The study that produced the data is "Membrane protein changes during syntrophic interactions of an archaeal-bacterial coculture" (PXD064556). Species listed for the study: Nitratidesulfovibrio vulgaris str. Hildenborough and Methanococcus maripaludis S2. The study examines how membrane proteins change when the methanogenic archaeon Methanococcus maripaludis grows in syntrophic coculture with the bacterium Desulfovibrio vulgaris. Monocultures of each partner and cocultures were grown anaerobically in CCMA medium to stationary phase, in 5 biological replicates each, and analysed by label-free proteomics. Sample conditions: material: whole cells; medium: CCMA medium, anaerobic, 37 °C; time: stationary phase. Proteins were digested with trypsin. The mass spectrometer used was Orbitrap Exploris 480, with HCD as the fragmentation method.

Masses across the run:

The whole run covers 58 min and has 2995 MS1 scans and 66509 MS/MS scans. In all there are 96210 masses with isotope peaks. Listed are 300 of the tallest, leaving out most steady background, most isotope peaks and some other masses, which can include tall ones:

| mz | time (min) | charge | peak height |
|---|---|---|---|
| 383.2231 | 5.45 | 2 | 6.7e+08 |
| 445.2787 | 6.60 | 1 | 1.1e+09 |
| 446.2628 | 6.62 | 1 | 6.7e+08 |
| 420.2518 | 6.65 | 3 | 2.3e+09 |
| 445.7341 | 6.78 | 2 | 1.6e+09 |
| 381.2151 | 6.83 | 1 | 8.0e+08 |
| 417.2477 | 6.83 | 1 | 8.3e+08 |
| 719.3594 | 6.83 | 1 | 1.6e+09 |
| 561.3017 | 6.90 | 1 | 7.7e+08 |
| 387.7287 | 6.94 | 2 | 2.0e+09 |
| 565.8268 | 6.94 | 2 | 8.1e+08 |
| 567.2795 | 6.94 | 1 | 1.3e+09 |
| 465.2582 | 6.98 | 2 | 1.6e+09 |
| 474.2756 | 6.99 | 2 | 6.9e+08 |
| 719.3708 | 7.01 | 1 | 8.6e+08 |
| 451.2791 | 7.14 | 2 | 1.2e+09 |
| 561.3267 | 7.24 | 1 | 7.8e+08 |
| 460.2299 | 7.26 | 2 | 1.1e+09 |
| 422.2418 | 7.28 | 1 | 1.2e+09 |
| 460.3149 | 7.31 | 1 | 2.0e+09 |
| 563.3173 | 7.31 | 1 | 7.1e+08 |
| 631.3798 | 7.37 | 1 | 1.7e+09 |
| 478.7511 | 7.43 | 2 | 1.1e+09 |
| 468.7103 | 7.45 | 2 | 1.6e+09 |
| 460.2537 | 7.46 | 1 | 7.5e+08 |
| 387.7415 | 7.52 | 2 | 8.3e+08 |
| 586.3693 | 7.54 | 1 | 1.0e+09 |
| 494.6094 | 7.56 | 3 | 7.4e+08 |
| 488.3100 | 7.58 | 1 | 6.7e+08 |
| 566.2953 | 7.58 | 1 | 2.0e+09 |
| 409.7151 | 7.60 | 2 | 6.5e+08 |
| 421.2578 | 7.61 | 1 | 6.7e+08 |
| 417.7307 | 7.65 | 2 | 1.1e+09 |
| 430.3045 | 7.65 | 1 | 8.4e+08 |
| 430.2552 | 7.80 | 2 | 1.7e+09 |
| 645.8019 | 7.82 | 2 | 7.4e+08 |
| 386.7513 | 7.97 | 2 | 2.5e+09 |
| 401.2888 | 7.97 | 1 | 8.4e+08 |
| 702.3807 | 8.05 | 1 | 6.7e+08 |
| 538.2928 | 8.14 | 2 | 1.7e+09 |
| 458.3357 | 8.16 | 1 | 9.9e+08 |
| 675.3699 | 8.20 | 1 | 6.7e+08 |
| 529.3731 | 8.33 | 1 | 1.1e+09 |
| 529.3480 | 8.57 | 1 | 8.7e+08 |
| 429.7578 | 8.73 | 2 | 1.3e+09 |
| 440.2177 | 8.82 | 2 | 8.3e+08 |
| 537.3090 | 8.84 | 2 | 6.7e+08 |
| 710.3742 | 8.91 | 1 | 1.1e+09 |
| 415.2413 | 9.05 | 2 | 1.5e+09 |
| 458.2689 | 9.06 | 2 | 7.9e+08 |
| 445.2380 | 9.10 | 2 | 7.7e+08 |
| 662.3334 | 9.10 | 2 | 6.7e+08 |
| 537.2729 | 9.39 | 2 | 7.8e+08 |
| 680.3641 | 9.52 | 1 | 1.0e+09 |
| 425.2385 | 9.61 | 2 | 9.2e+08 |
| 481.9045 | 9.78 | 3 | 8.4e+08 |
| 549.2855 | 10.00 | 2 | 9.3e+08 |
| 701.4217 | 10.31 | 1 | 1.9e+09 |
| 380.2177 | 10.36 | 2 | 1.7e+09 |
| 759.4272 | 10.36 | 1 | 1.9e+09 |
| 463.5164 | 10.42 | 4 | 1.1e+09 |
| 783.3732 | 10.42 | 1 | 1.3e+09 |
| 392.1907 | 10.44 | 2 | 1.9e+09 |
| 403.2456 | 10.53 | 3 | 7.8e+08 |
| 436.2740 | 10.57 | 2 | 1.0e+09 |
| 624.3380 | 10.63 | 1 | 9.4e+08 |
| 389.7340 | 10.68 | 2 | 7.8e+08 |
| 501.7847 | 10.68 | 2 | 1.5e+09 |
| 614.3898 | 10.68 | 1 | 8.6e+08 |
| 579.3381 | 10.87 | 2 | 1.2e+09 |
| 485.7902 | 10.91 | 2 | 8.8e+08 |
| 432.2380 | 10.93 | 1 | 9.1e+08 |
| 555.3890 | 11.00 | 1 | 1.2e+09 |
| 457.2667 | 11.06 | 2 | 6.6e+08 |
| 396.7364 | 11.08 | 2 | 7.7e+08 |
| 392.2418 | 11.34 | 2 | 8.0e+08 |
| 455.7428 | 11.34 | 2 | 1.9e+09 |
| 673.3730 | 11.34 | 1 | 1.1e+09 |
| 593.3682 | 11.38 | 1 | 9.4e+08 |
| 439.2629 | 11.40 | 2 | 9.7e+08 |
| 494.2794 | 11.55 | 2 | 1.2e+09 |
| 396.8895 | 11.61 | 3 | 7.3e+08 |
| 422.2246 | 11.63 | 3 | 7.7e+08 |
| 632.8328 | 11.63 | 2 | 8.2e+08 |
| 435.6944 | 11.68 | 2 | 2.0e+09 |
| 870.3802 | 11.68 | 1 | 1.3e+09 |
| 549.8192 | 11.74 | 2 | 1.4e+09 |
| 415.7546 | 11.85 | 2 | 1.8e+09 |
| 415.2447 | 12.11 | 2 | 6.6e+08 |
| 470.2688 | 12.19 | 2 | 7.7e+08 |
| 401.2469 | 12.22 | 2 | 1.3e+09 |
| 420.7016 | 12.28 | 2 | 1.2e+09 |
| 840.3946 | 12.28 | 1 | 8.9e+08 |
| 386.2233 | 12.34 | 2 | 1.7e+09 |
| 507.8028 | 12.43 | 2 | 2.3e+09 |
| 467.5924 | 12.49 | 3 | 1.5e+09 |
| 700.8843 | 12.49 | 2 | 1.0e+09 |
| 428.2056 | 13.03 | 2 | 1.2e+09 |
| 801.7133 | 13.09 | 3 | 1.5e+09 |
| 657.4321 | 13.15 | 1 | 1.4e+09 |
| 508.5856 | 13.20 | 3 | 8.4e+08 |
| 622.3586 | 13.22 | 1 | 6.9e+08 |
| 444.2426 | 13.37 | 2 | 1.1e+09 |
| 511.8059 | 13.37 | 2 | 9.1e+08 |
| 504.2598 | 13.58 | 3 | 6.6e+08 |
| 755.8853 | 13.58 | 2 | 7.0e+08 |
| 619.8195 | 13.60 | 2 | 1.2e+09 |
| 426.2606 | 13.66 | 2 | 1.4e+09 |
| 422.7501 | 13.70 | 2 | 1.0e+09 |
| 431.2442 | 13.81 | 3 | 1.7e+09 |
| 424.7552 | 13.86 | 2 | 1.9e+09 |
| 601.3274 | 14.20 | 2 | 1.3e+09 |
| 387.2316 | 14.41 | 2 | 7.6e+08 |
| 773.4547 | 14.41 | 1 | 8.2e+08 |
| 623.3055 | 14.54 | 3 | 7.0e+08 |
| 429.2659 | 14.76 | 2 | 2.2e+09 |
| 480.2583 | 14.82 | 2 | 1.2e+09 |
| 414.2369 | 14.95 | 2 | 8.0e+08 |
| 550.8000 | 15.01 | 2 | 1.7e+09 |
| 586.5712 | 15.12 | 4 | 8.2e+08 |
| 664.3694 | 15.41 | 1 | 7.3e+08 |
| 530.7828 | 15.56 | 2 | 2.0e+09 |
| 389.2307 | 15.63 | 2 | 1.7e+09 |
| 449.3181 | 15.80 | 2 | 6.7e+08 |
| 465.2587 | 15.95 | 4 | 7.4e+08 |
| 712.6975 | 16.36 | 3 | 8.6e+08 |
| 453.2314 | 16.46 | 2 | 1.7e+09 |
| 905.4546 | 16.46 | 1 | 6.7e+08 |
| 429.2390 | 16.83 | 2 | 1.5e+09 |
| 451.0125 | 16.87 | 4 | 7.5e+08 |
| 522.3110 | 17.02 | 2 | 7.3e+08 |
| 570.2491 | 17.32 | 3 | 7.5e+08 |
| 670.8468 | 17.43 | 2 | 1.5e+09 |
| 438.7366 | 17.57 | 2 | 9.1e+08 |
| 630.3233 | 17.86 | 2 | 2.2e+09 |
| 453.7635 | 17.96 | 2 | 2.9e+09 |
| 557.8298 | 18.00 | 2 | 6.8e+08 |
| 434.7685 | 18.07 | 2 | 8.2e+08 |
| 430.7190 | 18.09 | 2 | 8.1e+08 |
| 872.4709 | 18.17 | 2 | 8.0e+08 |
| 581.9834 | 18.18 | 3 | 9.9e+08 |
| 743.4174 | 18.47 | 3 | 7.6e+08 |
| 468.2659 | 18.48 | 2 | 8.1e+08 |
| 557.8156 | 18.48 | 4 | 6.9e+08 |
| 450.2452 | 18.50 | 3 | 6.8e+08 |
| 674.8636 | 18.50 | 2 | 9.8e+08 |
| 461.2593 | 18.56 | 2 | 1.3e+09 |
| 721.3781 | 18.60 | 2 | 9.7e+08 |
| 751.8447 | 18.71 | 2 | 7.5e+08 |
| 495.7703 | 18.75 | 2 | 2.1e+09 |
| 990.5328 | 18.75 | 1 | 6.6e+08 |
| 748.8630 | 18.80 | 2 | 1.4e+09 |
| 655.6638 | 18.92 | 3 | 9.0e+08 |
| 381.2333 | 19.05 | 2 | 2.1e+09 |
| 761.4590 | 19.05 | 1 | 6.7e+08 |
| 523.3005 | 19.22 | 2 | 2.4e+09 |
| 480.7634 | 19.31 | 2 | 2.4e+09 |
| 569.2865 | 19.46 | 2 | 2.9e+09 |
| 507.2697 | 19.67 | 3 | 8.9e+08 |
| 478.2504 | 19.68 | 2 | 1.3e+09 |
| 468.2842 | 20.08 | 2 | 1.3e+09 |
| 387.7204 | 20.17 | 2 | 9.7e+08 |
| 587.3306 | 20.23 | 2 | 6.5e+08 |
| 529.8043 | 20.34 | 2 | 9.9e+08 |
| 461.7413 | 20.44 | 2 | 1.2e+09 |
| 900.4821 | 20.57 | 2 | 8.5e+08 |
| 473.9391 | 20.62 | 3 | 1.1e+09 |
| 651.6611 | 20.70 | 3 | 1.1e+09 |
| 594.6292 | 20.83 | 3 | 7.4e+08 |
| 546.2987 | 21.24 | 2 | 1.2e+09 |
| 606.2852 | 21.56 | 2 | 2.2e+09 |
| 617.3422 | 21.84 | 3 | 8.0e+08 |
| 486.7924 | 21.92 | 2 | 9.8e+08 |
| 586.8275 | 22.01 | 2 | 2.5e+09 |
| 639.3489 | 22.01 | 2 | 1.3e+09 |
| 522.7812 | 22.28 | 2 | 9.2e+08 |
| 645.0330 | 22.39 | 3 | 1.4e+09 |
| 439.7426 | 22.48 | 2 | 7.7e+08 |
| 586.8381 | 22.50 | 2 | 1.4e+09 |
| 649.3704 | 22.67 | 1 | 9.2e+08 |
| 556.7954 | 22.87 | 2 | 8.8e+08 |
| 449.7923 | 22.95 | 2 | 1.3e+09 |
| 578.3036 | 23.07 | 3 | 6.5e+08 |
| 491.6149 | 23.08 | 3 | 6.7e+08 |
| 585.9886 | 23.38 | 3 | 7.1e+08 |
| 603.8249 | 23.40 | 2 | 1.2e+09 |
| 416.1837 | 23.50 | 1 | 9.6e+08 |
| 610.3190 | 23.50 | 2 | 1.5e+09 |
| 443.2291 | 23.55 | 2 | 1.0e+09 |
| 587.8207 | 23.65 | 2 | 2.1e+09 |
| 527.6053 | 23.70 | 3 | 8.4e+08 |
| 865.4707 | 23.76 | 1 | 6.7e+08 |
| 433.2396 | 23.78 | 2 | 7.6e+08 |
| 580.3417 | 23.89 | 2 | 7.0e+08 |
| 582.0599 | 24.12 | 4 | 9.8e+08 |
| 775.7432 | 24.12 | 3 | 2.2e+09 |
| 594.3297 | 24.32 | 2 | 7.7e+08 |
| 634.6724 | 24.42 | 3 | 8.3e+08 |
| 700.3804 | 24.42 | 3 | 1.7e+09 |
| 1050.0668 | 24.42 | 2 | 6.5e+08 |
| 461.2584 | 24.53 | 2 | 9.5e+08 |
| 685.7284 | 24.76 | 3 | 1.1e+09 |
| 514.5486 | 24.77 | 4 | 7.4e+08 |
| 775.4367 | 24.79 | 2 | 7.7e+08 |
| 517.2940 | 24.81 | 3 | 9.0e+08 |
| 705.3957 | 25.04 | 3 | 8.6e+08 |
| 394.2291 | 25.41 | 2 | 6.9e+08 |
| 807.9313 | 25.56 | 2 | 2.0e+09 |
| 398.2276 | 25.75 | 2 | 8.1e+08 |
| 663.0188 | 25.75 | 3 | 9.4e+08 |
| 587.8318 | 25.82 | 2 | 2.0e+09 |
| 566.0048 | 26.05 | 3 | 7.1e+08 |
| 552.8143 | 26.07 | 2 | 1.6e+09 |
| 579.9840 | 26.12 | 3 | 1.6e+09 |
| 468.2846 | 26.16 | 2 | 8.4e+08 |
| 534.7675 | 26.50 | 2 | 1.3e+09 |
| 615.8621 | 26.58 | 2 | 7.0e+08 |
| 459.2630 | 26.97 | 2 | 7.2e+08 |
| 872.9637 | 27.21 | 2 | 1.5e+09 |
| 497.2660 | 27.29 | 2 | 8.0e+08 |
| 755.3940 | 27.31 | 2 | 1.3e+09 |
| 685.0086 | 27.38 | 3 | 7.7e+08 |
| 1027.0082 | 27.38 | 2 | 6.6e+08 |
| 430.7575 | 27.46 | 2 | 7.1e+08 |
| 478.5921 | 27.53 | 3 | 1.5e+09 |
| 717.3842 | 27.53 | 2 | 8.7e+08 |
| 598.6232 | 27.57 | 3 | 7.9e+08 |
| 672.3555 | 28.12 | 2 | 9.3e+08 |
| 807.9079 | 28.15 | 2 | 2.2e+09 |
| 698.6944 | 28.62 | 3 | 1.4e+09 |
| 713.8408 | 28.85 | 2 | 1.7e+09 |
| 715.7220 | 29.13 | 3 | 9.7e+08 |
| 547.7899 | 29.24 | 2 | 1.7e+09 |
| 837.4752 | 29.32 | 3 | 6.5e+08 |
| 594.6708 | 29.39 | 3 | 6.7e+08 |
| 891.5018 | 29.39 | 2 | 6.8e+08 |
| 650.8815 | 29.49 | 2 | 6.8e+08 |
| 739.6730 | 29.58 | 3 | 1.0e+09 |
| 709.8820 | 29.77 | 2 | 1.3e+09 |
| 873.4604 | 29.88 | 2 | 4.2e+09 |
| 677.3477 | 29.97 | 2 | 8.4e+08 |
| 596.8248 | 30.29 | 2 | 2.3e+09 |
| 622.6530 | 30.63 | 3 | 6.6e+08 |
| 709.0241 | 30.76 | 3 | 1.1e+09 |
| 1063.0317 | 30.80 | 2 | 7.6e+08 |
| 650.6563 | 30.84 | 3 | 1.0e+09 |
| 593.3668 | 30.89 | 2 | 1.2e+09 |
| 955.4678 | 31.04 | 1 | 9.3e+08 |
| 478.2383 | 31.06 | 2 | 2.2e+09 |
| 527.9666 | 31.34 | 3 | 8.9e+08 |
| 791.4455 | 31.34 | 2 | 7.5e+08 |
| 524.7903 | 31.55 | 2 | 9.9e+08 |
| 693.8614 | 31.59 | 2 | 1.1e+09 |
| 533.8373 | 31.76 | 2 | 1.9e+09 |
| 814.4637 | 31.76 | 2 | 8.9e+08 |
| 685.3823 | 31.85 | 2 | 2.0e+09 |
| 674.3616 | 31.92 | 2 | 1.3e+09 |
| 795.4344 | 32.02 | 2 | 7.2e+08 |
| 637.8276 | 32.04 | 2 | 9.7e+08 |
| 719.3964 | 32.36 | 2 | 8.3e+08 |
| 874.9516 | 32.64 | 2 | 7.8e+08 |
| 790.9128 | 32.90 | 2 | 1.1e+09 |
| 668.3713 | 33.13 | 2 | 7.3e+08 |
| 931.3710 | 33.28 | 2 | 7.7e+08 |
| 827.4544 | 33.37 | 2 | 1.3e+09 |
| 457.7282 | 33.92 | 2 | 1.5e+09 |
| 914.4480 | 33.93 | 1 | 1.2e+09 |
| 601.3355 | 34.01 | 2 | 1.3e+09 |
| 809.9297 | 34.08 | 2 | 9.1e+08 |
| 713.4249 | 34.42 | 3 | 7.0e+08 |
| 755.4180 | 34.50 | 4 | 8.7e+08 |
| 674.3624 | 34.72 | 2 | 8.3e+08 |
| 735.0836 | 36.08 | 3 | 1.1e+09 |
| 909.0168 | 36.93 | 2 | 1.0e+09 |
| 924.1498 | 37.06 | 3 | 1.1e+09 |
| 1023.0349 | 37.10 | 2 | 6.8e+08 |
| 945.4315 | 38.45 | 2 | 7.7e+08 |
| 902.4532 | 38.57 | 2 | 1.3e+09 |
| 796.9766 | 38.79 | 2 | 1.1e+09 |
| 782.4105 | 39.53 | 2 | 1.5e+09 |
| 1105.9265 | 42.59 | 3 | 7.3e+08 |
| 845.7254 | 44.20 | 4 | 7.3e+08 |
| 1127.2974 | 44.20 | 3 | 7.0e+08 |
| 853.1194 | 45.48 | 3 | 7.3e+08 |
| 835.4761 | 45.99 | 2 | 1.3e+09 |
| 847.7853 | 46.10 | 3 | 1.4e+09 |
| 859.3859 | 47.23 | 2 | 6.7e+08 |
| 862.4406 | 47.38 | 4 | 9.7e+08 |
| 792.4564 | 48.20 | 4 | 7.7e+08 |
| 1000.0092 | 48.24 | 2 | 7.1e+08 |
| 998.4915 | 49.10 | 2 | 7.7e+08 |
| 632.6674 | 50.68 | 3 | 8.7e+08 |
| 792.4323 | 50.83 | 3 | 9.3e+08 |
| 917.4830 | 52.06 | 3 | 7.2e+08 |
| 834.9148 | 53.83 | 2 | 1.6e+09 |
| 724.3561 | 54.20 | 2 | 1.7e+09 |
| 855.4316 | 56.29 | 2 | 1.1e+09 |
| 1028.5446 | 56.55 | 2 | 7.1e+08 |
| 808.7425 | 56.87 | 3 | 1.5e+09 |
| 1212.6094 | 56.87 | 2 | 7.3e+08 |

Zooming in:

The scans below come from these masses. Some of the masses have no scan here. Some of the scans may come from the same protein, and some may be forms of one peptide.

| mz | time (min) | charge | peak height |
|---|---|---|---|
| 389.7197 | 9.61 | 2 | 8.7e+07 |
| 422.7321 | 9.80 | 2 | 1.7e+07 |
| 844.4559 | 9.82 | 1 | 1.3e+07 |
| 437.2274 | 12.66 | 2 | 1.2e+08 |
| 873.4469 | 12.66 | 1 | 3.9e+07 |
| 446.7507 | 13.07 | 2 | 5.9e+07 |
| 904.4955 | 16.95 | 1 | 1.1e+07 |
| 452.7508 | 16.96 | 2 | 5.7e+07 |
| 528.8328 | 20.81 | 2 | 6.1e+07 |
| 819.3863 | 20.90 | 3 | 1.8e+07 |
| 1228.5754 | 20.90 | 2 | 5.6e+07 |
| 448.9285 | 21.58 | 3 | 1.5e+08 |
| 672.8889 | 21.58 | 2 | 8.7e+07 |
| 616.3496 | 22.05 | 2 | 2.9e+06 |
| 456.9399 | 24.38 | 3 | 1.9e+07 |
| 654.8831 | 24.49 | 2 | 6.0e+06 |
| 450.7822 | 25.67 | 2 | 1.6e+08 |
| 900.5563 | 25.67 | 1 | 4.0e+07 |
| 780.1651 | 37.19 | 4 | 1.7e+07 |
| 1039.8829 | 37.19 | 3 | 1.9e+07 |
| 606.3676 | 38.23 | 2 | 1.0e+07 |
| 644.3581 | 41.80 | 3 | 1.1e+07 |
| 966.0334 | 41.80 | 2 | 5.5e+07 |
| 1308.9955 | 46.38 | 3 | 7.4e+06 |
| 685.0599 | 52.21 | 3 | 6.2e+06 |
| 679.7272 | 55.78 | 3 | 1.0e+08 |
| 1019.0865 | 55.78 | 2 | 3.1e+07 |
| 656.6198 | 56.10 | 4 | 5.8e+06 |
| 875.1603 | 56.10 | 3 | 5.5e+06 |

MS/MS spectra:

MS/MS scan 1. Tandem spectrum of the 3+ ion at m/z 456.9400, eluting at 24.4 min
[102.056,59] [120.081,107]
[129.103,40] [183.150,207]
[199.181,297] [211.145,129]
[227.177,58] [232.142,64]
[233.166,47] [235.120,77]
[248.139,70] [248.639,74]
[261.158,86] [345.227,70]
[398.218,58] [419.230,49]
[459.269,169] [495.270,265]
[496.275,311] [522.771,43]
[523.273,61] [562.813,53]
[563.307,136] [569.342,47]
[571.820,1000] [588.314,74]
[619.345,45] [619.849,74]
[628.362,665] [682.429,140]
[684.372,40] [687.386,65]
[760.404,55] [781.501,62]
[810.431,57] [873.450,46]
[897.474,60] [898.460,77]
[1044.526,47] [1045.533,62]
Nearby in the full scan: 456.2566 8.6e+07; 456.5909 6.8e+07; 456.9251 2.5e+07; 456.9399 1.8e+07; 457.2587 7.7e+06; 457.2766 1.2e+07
Plausible peptides:
1. IILRADVENLGR: near certain
From: Large ribosomal subunit protein bL9 (rplI, Q72DH1, Nitratidesulfovibrio vulgaris)
Peak identities:
y2	232.142
y3	345.227
y4	459.269
y5	588.314
y6	687.386
y8	873.450
y10^2	571.820
y11^2	628.362
b2	227.177
b6	682.429
b7	781.501
b10^2	569.342
y10-18^2	562.813
y10-17^2	563.307
y11-17^2	619.849
a2	199.181
Imm-E	102.056

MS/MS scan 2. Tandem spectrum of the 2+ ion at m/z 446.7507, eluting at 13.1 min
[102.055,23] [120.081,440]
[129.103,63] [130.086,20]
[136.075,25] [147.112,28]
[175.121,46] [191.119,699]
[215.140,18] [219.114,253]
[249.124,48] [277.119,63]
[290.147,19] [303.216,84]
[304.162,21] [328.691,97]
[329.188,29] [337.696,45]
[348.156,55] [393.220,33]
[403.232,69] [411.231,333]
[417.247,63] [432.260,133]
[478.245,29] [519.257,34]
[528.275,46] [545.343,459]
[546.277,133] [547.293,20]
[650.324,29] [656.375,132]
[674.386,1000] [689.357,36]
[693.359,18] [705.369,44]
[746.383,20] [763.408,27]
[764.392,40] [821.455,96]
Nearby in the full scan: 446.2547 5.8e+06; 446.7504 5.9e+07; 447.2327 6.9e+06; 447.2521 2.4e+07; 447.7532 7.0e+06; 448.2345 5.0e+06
Plausible peptides:
1. AFELERK: near certain
From: Large ribosomal subunit protein bL9 (rplI, Q72DH1, Nitratidesulfovibrio vulgaris)
Peak identities:
y1	147.112
y2	303.216
y3	432.260
y4	545.343
y5	674.386
y5^2	337.696
y6	821.455
y6^2	411.231
b2	219.114
b3	348.156
b6	746.383
y1-18	129.103
y1-17	130.086
y5-18	656.375
y5-18^2	328.691
a2	191.119
FE-28 internal	249.124
FE internal	277.119
Imm-E	102.055
Imm-F	120.081

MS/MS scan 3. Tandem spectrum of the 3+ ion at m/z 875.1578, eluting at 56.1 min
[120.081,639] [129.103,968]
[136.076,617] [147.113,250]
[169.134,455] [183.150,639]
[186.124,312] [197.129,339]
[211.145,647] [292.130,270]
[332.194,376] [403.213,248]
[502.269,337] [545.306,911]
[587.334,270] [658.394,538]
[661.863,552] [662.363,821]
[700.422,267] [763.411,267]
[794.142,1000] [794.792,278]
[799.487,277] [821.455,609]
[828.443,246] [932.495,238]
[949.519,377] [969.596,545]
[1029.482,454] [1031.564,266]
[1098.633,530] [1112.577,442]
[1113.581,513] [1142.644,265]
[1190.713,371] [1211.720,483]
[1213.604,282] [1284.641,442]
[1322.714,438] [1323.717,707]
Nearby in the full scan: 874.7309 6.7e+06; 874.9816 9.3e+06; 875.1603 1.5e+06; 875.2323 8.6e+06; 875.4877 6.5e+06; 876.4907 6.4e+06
Plausible peptides:
1. MDALRNAAADIAAKLEGLVLAIPMR: very likely
From: Large ribosomal subunit protein bL9 (rplI, Q72DH1, Nitratidesulfovibrio vulgaris)
Peak identities:
y3	403.213
y5	587.334
y6	700.422
y7	799.487
y9	969.596
y10	1098.633
y11	1211.720
b10	1029.482
b12	1213.604
b13	1284.641
b15^2	763.411

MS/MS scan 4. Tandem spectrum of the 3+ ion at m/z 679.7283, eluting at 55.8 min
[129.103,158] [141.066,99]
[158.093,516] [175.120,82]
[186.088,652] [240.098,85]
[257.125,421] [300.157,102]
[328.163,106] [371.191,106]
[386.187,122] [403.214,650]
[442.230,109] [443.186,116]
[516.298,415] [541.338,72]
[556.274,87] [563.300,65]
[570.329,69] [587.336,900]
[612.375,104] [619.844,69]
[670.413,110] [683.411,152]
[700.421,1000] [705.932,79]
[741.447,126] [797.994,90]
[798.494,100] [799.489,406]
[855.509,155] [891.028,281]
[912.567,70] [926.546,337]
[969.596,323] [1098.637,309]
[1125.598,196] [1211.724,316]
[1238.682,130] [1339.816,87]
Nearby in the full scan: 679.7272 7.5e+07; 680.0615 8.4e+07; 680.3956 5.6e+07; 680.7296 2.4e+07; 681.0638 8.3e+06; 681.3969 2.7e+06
Against scan 3, this peptide measures about 586.29 Da lighter. The peaks in common include scan 3's y3, y5, y6, y7, y9, y10 and y11. Shifted by that mass: that scan's b10 to 443.186 (b5 here).
Plausible peptides:
1. NAAADIAAKLEGLVLAIPMR: near certain
From: Large ribosomal subunit protein bL9 (rplI, Q72DH1, Nitratidesulfovibrio vulgaris)
Peak identities:
y1	175.120
y3	403.214
y4	516.298
y5	587.336
y6	700.421
y7	799.489
y8	912.567
y9	969.596
y10	1098.637
y11	1211.724
y12	1339.816
y12^2	670.413
y13^2	705.932
y14^2	741.447
y15^2	797.994
y16^2	855.509
y17^2	891.028
y18^2	926.546
b2	186.088
b3	257.125
b4	328.163
b5	443.186
b6	556.274
b12	1125.598
b12^2	563.300
b13	1238.682
b13^2	619.844
y3-17	386.187
b3-17	240.098
a2	158.093
ADI internal	300.157
AADI internal	371.191
y15^2 M+1	798.494

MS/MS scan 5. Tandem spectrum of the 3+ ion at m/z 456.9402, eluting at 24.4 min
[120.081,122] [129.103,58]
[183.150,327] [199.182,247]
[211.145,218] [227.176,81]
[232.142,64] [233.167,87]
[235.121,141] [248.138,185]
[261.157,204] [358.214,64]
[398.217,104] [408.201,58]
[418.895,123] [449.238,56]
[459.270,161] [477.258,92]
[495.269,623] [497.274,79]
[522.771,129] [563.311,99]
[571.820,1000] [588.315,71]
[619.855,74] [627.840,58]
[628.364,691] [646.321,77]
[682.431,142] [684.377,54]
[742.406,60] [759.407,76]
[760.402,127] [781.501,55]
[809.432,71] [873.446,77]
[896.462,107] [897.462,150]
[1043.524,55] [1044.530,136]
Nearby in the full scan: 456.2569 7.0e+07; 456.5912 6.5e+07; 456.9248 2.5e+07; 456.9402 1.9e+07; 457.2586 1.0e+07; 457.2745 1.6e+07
The same precursor as scan 1 and at about the same time. Shared peaks include that scan's b6, b7, y2, y4, y5, y8, y10^2 and y11^2.
Plausible peptides:
1. IILRADVENLGR: near certain
From: Large ribosomal subunit protein bL9 (rplI, Q72DH1, Nitratidesulfovibrio vulgaris)
Peak identities:
y2	232.142
y4	459.270
y5	588.315
y8	873.446
y10^2	571.820
y11^2	628.364
b2	227.176
b6	682.431
b7	781.501
y10-17^2	563.311
y11-17^2	619.855
a2	199.182
Probably mixed in: IPIFSGSGLPHNK, charge 3, m/z 456.26; its peaks: b2 211.145, y2 261.157, y3 398.217, y4 495.269, b8 759.407, y8 809.432, y9 896.462

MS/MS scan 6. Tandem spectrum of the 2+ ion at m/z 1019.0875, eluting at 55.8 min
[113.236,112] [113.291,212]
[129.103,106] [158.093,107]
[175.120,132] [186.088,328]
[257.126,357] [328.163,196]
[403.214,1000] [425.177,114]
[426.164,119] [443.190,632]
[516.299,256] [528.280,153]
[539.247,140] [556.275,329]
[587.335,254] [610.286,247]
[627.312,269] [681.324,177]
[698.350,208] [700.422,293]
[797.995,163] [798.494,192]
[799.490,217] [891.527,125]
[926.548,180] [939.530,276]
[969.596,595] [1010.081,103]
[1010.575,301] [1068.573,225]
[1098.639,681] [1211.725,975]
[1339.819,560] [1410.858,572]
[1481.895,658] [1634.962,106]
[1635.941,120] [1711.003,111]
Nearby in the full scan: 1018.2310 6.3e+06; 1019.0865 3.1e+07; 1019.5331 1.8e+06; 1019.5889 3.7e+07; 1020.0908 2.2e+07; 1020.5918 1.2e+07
The same neutral mass as scan 4, at another charge and at about the same time. Recurring here: that scan's y6, y7, y9, y10, y11, y12, y15^2 and y18^2.
Plausible peptides:
1. NAAADIAAKLEGLVLAIPMR: near certain
From: Large ribosomal subunit protein bL9 (rplI, Q72DH1, Nitratidesulfovibrio vulgaris)
Peak identities:
y1	175.120
y3	403.214
y4	516.299
y5	587.335
y6	700.422
y7	799.490
y9	969.596
y10	1098.639
y11	1211.725
y12	1339.819
y13	1410.858
y14	1481.895
y15^2	797.995
y18^2	926.548
b2	186.088
b3	257.126
b4	328.163
b5	443.190
b6	556.275
b7	627.312
b8	698.350
b10	939.530
b11	1068.573
b17	1634.962
b5-18	425.177
b5-17	426.164
b6-17	539.247
b7-17	610.286
b8-17	681.324
a2	158.093
a6	528.280
prec-18^2	1010.081
prec-17^2	1010.575
y15^2 M+1	798.494

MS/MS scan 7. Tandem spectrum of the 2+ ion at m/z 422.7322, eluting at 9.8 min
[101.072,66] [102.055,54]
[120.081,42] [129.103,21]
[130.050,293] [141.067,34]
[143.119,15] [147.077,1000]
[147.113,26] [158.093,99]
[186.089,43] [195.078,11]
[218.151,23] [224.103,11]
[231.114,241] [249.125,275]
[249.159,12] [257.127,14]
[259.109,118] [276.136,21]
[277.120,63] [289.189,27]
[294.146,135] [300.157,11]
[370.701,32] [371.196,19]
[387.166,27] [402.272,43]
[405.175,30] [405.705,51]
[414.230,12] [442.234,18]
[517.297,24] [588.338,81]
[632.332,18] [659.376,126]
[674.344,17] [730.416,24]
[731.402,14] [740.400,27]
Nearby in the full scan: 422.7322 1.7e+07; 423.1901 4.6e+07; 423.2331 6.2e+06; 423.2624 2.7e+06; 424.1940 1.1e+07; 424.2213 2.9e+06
Relative to scan 6, the neutral mass is about 1192.71 Da lighter. Recurring here: scan 6's b2 and b3. Shifted by that mass: scan 6's y12 to 147.113 (y1 here), y13 to 218.151 (y2 here), y14 to 289.189 (y3 here).
Plausible peptides:
1. NAAADIAAK: near certain
From: Large ribosomal subunit protein bL9 (rplI, Q72DH1, Nitratidesulfovibrio vulgaris)
Peak identities:
y1	147.113
y2	218.151
y3	289.189
y4	402.272
y5	517.297
y6	588.338
y7	659.376
y8	730.416
b2	186.089
b3	257.127
y1-18	129.103
a2	158.093

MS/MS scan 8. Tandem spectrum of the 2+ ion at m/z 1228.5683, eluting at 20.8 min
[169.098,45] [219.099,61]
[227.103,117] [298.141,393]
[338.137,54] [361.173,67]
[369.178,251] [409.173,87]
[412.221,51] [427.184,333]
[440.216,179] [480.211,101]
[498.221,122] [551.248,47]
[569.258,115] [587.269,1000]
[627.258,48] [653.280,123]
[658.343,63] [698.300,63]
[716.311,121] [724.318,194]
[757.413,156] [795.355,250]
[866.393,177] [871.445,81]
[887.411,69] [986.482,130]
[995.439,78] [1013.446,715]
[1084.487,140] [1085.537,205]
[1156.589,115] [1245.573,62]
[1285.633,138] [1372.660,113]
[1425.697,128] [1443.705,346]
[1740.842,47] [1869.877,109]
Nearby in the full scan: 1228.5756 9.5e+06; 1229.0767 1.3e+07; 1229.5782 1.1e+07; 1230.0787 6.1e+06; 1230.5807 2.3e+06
Plausible peptides:
1. VVSEDKVNDVAESAPAEEPEAAAE: very likely
From: Large ribosomal subunit protein bL9 (rplI, Q72DH1, Nitratidesulfovibrio vulgaris)
Peak identities:
y2	219.099
y4	361.173
y6	587.269
y7	716.311
y10	1013.446
y11	1084.487
b6	658.343
b7	757.413
b8	871.445
b9	986.482
b11	1156.589
b12	1285.633
b13	1372.660
b14	1443.705
b17	1740.842
b18	1869.877
y6-18	569.258
y7-18	698.300
y10-18	995.439
b14-18	1425.697
AP internal	169.098
EP internal	227.103
PAE internal	298.141
APAE internal	369.178
PAEE internal	427.184
PEAAA internal	440.216
PAEEPE internal	653.280

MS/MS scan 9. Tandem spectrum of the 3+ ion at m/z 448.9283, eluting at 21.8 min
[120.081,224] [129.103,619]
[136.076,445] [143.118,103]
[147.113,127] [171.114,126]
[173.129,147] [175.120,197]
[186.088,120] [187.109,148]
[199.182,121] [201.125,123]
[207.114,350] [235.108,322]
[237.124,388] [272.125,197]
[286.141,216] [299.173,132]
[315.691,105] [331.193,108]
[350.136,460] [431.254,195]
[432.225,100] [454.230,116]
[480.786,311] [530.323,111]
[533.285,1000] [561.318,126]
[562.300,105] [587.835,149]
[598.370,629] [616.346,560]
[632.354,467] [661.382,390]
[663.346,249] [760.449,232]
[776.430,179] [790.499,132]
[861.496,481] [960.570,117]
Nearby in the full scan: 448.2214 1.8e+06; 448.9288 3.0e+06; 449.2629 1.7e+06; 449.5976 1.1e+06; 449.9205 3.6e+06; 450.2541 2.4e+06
Plausible peptides:
1. LGDVVTVKPGFGR: near certain
From: Large ribosomal subunit protein bL9 (rplI, Q72DH1, Nitratidesulfovibrio vulgaris)
Peak identities:
y1	175.120
y5	533.285
y6	661.382
y6^2	331.193
y7	760.449
y8	861.496
y8^2	431.254
y9	960.570
y9^2	480.786
y10^2	530.323
y11^2	587.835
y12^2	616.346
b2	171.114
b3	286.141
a2	143.118
VT-28 internal	173.129
VT internal	201.125
GDV internal	272.125
Imm-F	120.081
Probably mixed in: ILNRPVPIIITDKSGR, charge 4, m/z 448.78; its peaks: y5 562.300, y6 663.346, y7 776.430, b7 790.499

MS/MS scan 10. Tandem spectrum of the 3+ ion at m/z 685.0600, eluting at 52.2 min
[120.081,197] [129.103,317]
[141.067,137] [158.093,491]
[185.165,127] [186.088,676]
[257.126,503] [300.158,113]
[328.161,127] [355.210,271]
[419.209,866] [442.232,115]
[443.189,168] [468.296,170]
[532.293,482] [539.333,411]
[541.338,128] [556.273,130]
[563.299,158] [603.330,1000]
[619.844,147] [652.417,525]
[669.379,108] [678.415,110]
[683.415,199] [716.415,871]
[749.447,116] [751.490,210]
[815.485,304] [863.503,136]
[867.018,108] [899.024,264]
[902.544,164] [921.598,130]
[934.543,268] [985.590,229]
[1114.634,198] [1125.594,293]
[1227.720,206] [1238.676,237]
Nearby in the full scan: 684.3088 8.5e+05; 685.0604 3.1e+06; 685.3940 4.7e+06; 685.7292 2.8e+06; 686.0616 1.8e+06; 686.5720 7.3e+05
Relative to scan 4, this peptide measures about 16.00 Da heavier. Shared peaks include scan 4's b3, b4, b5, b6, b12, b12^2, b13 and b13^2. Moved by the same mass: scan 4's y3 to 419.209, y4 to 532.293, y5 to 603.330, y6 to 716.415, y7 to 815.485.
Plausible peptides:
1. NAAADIAAKLEGLVLAIPM(+15.99)R: near certain
From: Large ribosomal subunit protein bL9 (rplI, Q72DH1, Nitratidesulfovibrio vulgaris)
Peak identities:
y3	419.209
y4	532.293
y5	603.330
y6	716.415
y7	815.485
y9	985.590
y10	1114.634
y11	1227.720
y12^2	678.415
y14^2	749.447
y16^2	863.503
y17^2	899.024
y18^2	934.543
b2	186.088
b3	257.126
b4	328.161
b5	443.189
b6	556.273
b12	1125.594
b12^2	563.299
b13	1238.676
b13^2	619.844
b14^2	669.379
y3-64	355.210
y4-64	468.296
y5-64	539.333
y6-64	652.417
y7-64	751.490
y17-64^2	867.018
y18-64^2	902.544
a2	158.093
ADI internal	300.158

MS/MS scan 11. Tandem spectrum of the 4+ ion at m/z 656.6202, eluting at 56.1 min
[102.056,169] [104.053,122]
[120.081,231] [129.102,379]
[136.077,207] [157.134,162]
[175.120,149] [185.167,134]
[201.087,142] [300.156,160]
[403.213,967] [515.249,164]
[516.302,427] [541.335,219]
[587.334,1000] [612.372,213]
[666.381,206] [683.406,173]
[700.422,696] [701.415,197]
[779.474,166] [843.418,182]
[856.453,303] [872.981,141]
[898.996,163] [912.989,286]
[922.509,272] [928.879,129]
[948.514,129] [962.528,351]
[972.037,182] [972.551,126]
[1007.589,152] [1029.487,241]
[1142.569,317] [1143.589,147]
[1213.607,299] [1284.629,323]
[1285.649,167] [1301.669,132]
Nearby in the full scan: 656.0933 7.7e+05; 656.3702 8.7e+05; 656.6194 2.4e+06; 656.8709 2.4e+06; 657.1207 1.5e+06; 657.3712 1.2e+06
Same neutral mass as scan 3, in a different charge state and at about the same time. The peaks in common include scan 3's b10, b12, b13, y3, y5 and y6.
Plausible peptides:
1. MDALRNAAADIAAKLEGLVLAIPMR: near certain
From: Large ribosomal subunit protein bL9 (rplI, Q72DH1, Nitratidesulfovibrio vulgaris)
Peak identities:
y1	175.120
y3	403.213
y4	516.302
y5	587.334
y6	700.422
b8	843.418
b10	1029.487
b10^2	515.249
b11	1142.569
b12	1213.607
b13	1284.629
b17^2	856.453
b18^2	912.989
b19^2	962.528
y6-17	683.406
DAL internal	300.156
Imm-E	102.056
Imm-M	104.053

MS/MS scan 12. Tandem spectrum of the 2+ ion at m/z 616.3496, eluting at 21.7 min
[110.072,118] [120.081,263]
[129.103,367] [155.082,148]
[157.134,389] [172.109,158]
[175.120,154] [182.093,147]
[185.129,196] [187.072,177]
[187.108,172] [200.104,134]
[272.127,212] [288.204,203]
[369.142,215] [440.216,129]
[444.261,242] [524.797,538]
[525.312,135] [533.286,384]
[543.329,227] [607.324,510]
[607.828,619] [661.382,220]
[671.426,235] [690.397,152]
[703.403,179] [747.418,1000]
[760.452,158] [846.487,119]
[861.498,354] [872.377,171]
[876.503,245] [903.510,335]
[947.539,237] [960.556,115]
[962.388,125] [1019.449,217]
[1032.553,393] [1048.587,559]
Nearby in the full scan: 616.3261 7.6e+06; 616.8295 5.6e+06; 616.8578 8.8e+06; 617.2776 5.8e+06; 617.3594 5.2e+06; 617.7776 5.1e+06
Against scan 9, the neutral mass is about 113.08 Da lighter. Shared peaks include that scan's y1, y5, y6, y7 and y8.
Plausible peptides:
1. GDVVTVKPGFGR: near certain
From: Large ribosomal subunit protein bL9 (rplI, Q72DH1, Nitratidesulfovibrio vulgaris)
Peak identities:
y1	175.120
y5	533.286
y6	661.382
y7	760.452
y8	861.498
b3	272.127
prec-17^2	607.828
Imm-F	120.081

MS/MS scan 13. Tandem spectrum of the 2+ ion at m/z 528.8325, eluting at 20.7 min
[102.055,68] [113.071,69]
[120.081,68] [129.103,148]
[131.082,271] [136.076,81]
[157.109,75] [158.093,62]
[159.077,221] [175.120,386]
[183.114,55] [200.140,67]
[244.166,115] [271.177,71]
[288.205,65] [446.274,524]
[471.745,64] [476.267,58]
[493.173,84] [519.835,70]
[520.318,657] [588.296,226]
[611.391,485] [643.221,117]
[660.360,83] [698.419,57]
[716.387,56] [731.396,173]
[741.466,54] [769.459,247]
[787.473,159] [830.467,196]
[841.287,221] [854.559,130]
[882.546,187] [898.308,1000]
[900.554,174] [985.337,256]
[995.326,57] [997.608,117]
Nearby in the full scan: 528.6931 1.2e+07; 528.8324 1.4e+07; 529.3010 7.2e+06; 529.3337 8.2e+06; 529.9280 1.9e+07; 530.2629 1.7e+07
Plausible peptides:
1. RILLDSAIR: near certain
From: Large ribosomal subunit protein bL9 (rplI, Q72DH1, Nitratidesulfovibrio vulgaris)
Peak identities:
y1	175.120
y2	288.205
y4	446.274
y7	787.473
y8	900.554
b5	611.391
b6	698.419
b7	769.459
b8	882.546
y1-18	157.109
y1-17	158.093
y2-17	271.177
a7	741.466
prec-17^2	520.318
SA-28 internal	131.082
SA internal	159.077

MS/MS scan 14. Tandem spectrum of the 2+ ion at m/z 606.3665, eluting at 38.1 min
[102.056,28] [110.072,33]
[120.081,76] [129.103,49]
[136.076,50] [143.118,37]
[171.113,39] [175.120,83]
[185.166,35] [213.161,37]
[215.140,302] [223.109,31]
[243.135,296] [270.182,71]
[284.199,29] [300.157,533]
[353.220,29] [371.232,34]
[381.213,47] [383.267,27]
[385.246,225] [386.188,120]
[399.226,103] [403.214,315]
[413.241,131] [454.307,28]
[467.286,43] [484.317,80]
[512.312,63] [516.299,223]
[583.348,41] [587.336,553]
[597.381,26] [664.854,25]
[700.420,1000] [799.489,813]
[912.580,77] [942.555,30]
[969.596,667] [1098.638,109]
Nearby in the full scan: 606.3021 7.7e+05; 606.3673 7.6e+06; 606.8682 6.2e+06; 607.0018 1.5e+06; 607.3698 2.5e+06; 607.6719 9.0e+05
Against scan 6, this peptide measures about 825.44 Da lighter. Recurring here: scan 6's y1, y3, y4, y5, y6, y7, y9 and y10. Shifted by that mass: that scan's b11 to 243.135 (b2 here).
Plausible peptides:
1. LEGLVLAIPMR: near certain
From: Large ribosomal subunit protein bL9 (rplI, Q72DH1, Nitratidesulfovibrio vulgaris)
Peak identities:
y1	175.120
y3	403.214
y4	516.299
y5	587.336
y6	700.420
y7	799.489
y8	912.580
y9	969.596
y10	1098.638
b2	243.135
b3	300.157
b4	413.241
b5	512.312
y3-17	386.188
a2	215.140
a4	385.246
a5	484.317
GL-28 internal	143.118
GL internal	171.113
LV-28 internal	185.166
LV internal	213.161
GLV internal	270.182
VLA internal	284.199
GLVL internal	383.267
EGLV internal	399.226
Imm-E	102.056

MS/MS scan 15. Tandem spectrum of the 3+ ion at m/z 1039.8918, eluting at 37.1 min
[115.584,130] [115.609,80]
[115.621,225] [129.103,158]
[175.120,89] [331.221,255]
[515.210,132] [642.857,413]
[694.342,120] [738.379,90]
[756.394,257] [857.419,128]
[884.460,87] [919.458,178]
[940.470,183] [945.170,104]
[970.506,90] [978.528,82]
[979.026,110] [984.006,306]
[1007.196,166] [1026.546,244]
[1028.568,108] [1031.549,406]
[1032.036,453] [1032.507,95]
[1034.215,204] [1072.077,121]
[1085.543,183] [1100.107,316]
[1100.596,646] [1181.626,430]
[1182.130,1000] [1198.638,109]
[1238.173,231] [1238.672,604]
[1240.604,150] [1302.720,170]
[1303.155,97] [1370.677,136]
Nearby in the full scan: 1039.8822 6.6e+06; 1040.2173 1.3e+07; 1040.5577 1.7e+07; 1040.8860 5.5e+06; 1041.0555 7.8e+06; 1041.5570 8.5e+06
Plausible peptides:
1. VGENDKLYGSVTTAIIGDGLAAQGIEVDRR: very likely
From: Large ribosomal subunit protein bL9 (rplI, Q72DH1, Nitratidesulfovibrio vulgaris)
Peak identities:
y1	175.120
y2	331.221
y12^2	642.857
y19^2	978.528
y22^2	1100.107
y23^2	1181.626
y24^2	1238.173
b5	515.210
b7	756.394
b8	919.458
y9-17	1026.546
b7-18	738.379
a2	129.103
prec-17^3	1034.215
y19^2 M+1	979.026
y23^2 M+1	1182.130
y24^2 M+1	1238.672

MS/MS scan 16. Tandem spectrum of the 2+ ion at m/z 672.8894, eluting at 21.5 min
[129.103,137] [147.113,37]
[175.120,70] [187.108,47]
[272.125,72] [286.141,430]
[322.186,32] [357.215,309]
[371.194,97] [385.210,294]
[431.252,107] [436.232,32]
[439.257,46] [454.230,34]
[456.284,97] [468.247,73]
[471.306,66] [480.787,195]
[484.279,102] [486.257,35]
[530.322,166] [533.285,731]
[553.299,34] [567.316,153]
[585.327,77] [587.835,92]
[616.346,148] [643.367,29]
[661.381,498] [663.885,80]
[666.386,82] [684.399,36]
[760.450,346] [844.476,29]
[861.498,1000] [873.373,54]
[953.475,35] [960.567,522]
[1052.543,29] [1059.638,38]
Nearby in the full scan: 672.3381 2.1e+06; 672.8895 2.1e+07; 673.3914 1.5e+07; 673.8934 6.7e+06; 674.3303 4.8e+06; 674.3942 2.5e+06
The same neutral mass as scan 9, at another charge and at about the same time. The peaks in common include that scan's y7, y8, y8^2, y9, y9^2, y10^2, y11^2 and y12^2.
Plausible peptides:
1. LGDVVTVKPGFGR: near certain
From: Large ribosomal subunit protein bL9 (rplI, Q72DH1, Nitratidesulfovibrio vulgaris)
Peak identities:
y1	175.120
y4	436.232
y5	533.285
y6	661.381
y7	760.450
y8	861.498
y8^2	431.252
y9	960.567
y9^2	480.787
y10	1059.638
y10^2	530.322
y11^2	587.835
y12^2	616.346
b3	286.141
b4	385.210
b5	484.279
b6	585.327
b7	684.399
y8-17	844.476
b6-18	567.316
b7-18	666.386
a4	357.215
a5	456.284
prec-18^2	663.885
GDV internal	272.125
GDVV internal	371.194

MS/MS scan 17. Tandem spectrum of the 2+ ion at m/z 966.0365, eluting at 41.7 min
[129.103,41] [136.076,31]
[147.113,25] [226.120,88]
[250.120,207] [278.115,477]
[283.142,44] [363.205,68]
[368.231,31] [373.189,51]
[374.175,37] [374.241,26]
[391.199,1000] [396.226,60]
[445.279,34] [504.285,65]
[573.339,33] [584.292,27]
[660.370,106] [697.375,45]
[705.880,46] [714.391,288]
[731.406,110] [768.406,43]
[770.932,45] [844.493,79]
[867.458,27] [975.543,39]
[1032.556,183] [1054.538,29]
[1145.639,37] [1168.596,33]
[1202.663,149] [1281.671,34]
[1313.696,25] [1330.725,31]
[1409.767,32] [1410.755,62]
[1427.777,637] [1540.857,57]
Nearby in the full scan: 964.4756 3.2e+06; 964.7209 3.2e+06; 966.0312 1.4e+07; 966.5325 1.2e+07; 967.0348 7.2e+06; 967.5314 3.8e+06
Plausible peptides:
1. NYLLPQGLGMLASQANLK: near certain
From: Large ribosomal subunit protein bL9 (rplI, Q72DH1, Nitratidesulfovibrio vulgaris)
Peak identities:
y1	147.113
y3	374.241
y4	445.279
y5	573.339
y6	660.370
y7	731.406
y8	844.493
y9	975.543
y10	1032.556
y11	1145.639
y12	1202.663
y13	1330.725
y14	1427.777
y14^2	714.391
y15	1540.857
y15^2	770.932
b2	278.115
b3	391.199
b4	504.285
y1-18	129.103
y13-17	1313.696
y14-18	1409.767
y14-17	1410.755
y14-17^2	705.880
b3-18	373.189
b3-17	374.175
b7-18	768.406
a2	250.120
a3	363.205
PQ internal	226.120
PQG internal	283.142
LPQG internal	396.226
PQGLGM internal	584.292
Imm-Y	136.076

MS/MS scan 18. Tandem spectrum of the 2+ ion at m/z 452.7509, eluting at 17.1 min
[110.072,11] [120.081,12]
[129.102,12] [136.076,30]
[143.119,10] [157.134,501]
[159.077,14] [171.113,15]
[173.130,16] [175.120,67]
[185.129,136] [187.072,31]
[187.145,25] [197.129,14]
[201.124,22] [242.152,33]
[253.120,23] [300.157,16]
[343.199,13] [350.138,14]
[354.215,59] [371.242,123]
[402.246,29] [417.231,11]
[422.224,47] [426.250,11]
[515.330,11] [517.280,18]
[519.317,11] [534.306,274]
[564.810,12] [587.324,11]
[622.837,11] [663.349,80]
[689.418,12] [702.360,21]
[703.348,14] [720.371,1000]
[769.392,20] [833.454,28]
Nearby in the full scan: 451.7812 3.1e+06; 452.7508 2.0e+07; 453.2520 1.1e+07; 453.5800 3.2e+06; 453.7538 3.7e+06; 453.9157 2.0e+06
Plausible peptides:
1. ALGEYPVR: near certain
From: Large ribosomal subunit protein bL9 (rplI, Q72DH1, Nitratidesulfovibrio vulgaris)
Peak identities:
y1	175.120
y3	371.242
y4	534.306
y5	663.349
y6	720.371
y7	833.454
y7^2	417.231
b2	185.129
b3	242.152
y3-17	354.215
y4-17	517.280
y6-18	702.360
y6-17	703.348
a2	157.134
LG-28 internal	143.119
GE-28 internal	159.077
LG internal	171.113
GE internal	187.072
PV internal	197.129
LGE internal	300.157
GEY internal	350.138
Imm-Y	136.076

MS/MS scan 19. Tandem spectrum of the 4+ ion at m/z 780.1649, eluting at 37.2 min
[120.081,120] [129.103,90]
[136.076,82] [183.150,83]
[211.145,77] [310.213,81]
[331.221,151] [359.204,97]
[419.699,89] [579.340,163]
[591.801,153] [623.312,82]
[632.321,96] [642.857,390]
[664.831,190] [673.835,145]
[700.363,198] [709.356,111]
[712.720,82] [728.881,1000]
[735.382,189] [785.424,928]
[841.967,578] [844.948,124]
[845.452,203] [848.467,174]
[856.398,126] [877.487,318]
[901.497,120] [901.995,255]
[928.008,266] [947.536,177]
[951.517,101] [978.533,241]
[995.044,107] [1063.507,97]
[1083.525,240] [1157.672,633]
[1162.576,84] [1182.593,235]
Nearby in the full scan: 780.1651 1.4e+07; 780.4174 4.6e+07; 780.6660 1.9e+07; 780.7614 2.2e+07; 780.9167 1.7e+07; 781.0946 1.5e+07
The same neutral mass as scan 15, in a different charge state and at about the same time. The peaks in common include scan 15's y2, y12^2 and y19^2.
Plausible peptides:
1. VGENDKLYGSVTTAIIGDGLAAQGIEVDRR: very likely
From: Large ribosomal subunit protein bL9 (rplI, Q72DH1, Nitratidesulfovibrio vulgaris)
Peak identities:
y2	331.221
y12^2	642.857
y14^2	728.881
y15^2	785.424
y16^2	841.967
y17^2	877.487
y18^2	928.008
y19^2	978.533
b10	1063.507
b11	1162.576
b12^2	632.321
b12-18^2	623.312
b13-18^2	673.835
b14-18^2	709.356
a2	129.103
Imm-Y	136.076

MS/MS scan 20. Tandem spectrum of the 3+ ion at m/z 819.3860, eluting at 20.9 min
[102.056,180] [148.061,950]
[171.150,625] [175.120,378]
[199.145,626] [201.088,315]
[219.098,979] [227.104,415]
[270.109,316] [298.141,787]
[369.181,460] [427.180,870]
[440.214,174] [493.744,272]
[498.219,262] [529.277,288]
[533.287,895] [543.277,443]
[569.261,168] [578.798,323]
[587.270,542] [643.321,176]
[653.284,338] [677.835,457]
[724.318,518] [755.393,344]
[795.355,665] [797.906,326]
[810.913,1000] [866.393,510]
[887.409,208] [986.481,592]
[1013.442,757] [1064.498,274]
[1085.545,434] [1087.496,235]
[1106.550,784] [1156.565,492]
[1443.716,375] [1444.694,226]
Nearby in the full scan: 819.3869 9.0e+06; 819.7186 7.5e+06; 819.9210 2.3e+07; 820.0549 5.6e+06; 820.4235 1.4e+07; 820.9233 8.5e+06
Same neutral mass as scan 8, in a different charge state and at about the same time. Recurring here: that scan's b9, b14, y2, y6 and y10.
Plausible peptides:
1. VVSEDKVNDVAESAPAEEPEAAAE: very likely
From: Large ribosomal subunit protein bL9 (rplI, Q72DH1, Nitratidesulfovibrio vulgaris)
Peak identities:
y1	148.061
y2	219.098
y6	587.270
y10	1013.442
b2	199.145
b9	986.481
b9^2	493.744
b10	1085.545
b10^2	543.277
b11^2	578.798
b12^2	643.321
b14	1443.716
y2-18	201.088
y6-18	569.261
b13-18^2	677.835
a2	171.150
EP internal	227.104
PAE internal	298.141
APAE internal	369.181
PAEE internal	427.180
PEAAA internal	440.214
PAEEPE internal	653.284
Imm-E	102.056

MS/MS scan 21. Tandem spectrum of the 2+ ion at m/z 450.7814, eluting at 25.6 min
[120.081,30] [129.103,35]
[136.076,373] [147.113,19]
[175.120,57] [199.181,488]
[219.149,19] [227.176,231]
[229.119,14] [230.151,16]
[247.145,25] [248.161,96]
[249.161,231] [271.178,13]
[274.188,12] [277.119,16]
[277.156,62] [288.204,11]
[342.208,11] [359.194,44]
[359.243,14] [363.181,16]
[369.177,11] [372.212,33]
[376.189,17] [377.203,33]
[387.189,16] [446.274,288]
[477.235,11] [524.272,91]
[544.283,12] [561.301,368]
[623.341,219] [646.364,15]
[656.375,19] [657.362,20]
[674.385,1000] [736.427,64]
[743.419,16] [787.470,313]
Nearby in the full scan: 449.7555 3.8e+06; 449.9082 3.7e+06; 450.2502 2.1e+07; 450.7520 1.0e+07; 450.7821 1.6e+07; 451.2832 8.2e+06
Compared with scan 13, the neutral mass is about 156.10 Da lighter. Recurring here: that scan's y1, y2, y4 and y7.
Plausible peptides:
1. ILLDSAIR: near certain
From: Large ribosomal subunit protein bL9 (rplI, Q72DH1, Nitratidesulfovibrio vulgaris)
Peak identities:
y1	175.120
y2	288.204
y3	359.243
y4	446.274
y5	561.301
y6	674.385
y7	787.470
b2	227.176
y2-17	271.178
y6-18	656.375
y6-17	657.362
a2	199.181
LD internal	229.119
LDSA internal	387.189
Probably mixed in: YLVFETK, charge 2, m/z 450.25; its peaks: y1 147.113, y2 248.161, b2 277.156, y3 377.203, y4 524.272, y5 623.341, y6 736.427

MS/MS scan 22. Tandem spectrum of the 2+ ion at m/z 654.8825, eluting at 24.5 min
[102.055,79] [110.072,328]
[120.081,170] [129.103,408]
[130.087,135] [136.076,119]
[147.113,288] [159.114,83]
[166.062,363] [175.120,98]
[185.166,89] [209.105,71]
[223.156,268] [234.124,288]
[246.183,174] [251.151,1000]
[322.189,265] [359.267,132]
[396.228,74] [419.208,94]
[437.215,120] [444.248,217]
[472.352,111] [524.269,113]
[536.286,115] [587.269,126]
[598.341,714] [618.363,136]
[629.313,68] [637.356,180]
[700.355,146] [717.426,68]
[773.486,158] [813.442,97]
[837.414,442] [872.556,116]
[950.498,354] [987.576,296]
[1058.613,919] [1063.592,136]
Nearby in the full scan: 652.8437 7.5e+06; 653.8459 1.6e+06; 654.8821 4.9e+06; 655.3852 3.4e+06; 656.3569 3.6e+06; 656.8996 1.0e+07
Plausible peptides:
1. LHADVTAEILVK: near certain
From: Large ribosomal subunit protein bL9 (rplI, Q72DH1, Nitratidesulfovibrio vulgaris)
Peak identities:
y1	147.113
y2	246.183
y3	359.267
y4	472.352
y7	773.486
y8	872.556
y9	987.576
y10	1058.613
y11^2	598.341
b2	251.151
b3	322.189
b4	437.215
b5	536.286
b8	837.414
b8^2	419.208
b9	950.498
b10	1063.592
y1-18	129.103
y1-17	130.087
a2	223.156
HA internal	209.105
Imm-E	102.055
Imm-H	110.072

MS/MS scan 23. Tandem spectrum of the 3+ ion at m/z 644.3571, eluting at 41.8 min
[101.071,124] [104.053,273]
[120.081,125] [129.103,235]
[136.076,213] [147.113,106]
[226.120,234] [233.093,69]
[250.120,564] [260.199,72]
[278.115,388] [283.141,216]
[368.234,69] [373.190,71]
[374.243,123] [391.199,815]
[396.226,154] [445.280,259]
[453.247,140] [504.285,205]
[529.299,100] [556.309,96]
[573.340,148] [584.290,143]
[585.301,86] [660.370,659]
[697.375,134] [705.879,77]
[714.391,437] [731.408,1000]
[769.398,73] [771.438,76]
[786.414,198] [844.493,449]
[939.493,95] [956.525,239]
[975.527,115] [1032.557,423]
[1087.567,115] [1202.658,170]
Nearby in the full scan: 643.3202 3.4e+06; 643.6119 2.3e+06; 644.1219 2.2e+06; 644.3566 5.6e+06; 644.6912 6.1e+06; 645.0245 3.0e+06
Same neutral mass as scan 17, at another charge and at about the same time. The peaks in common include that scan's y5, y6, y7, y8, y9, y10, y12 and y14^2.
Plausible peptides:
1. NYLLPQGLGMLASQANLK: near certain
From: Large ribosomal subunit protein bL9 (rplI, Q72DH1, Nitratidesulfovibrio vulgaris)
Peak identities:
y1	147.113
y2	260.199
y3	374.243
y4	445.280
y5	573.340
y6	660.370
y7	731.408
y8	844.493
y9	975.527
y10	1032.557
y12	1202.658
y14^2	714.391
b2	278.115
b3	391.199
b4	504.285
b7	786.414
b9	956.525
b10	1087.567
y1-18	129.103
y5-17	556.309
y14-17^2	705.879
b3-18	373.190
b7-17	769.398
b9-17	939.493
a2	250.120
PQ internal	226.120
PQG internal	283.141
LPQG internal	396.226
PQGLG internal	453.247
PQGLGM internal	584.290
Imm-Q	101.071
Imm-M	104.053
Imm-Y	136.076

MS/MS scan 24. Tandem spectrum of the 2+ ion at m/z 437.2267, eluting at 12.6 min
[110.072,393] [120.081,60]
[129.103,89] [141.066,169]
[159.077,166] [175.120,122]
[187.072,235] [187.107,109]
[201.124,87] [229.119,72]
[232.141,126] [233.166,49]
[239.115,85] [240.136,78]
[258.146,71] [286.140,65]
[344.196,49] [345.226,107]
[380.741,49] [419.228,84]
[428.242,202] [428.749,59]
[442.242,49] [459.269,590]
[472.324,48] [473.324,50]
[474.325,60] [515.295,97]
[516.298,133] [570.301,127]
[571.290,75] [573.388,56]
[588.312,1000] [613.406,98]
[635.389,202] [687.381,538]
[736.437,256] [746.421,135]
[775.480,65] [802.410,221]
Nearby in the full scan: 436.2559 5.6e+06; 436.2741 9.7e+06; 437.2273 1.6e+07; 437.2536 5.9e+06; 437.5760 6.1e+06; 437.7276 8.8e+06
Relative to scan 1, the neutral mass is about 495.36 Da lighter. Shared peaks include that scan's y2, y3, y4, y5 and y6. Moved by the same mass: that scan's b6 to 187.072 (b2 here), b7 to 286.140 (b3 here).
Plausible peptides:
1. ADVENLGR: near certain
From: Large ribosomal subunit protein bL9 (rplI, Q72DH1, Nitratidesulfovibrio vulgaris)
Peak identities:
y1	175.120
y2	232.141
y3	345.226
y4	459.269
y5	588.312
y6	687.381
y6^2	344.196
y7	802.410
b2	187.072
b3	286.140
y4-17	442.242
y5-18	570.301
y5-17	571.290
a2	159.077
a3	258.146
VE-28 internal	201.124
VE internal	229.119

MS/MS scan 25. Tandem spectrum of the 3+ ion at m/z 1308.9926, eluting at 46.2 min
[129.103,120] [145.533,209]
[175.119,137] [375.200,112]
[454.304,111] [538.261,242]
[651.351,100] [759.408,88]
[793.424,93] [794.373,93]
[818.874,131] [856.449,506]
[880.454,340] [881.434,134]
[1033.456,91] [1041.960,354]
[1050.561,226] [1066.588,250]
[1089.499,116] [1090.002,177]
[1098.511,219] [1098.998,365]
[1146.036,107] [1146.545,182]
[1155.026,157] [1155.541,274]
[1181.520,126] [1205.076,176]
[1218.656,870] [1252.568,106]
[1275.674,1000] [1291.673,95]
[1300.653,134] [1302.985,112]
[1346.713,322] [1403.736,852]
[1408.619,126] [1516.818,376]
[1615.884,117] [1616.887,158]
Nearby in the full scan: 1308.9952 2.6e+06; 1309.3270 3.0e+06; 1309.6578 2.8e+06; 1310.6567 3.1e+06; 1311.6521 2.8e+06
Plausible peptides: no peptide assigned

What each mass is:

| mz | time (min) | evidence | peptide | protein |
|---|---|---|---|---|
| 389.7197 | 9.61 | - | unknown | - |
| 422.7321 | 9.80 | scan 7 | NAAADIAAK | rplI |
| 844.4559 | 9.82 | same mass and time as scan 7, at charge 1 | NAAADIAAK | rplI |
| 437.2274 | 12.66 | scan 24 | ADVENLGR | rplI |
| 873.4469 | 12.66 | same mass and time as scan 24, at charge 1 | ADVENLGR | rplI |
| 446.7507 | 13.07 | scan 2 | AFELERK | rplI |
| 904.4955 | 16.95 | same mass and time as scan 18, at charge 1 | ALGEYPVR | rplI |
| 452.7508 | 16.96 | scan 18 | ALGEYPVR | rplI |
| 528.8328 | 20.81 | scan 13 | RILLDSAIR | rplI |
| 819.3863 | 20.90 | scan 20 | VVSEDKVNDVAESAPAEEPEAAAE | rplI |
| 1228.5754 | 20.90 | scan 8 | VVSEDKVNDVAESAPAEEPEAAAE | rplI |
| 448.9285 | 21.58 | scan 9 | LGDVVTVKPGFGR | rplI |
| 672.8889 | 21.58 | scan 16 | LGDVVTVKPGFGR | rplI |
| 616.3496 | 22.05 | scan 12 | GDVVTVKPGFGR | rplI |
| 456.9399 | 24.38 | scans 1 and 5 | IILRADVENLGR | rplI |
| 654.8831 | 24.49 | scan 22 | LHADVTAEILVK | rplI |
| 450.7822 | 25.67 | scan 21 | ILLDSAIR | rplI |
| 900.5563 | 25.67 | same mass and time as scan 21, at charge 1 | ILLDSAIR | rplI |
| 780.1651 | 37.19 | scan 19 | VGENDKLYGSVTTAIIGDGLAAQGIEVDRR | rplI |
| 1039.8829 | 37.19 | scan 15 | VGENDKLYGSVTTAIIGDGLAAQGIEVDRR | rplI |
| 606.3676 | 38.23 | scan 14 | LEGLVLAIPMR | rplI |
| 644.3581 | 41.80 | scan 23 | NYLLPQGLGMLASQANLK | rplI |
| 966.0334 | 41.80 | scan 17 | NYLLPQGLGMLASQANLK | rplI |
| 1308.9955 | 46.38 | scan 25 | unknown | - |
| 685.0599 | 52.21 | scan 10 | NAAADIAAKLEGLVLAIPM(+15.99)R | rplI |
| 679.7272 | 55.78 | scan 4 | NAAADIAAKLEGLVLAIPMR | rplI |
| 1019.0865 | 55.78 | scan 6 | NAAADIAAKLEGLVLAIPMR | rplI |
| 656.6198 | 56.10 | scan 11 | MDALRNAAADIAAKLEGLVLAIPMR | rplI |
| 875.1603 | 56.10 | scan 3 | MDALRNAAADIAAKLEGLVLAIPMR | rplI |

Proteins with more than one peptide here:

- Scans 1, 2, 3, 4, 5, 6, 7, 8, 9, 10, 11, 12, 13, 14, 15, 16, 17, 18, 19, 20, 21, 22, 23 and 24: 16 peptides of Large ribosomal subunit protein bL9 (rplI, Q72DH1, Nitratidesulfovibrio vulgaris). These scans cover residues 3-52, 58-129 and 132-167 of its 167 residues.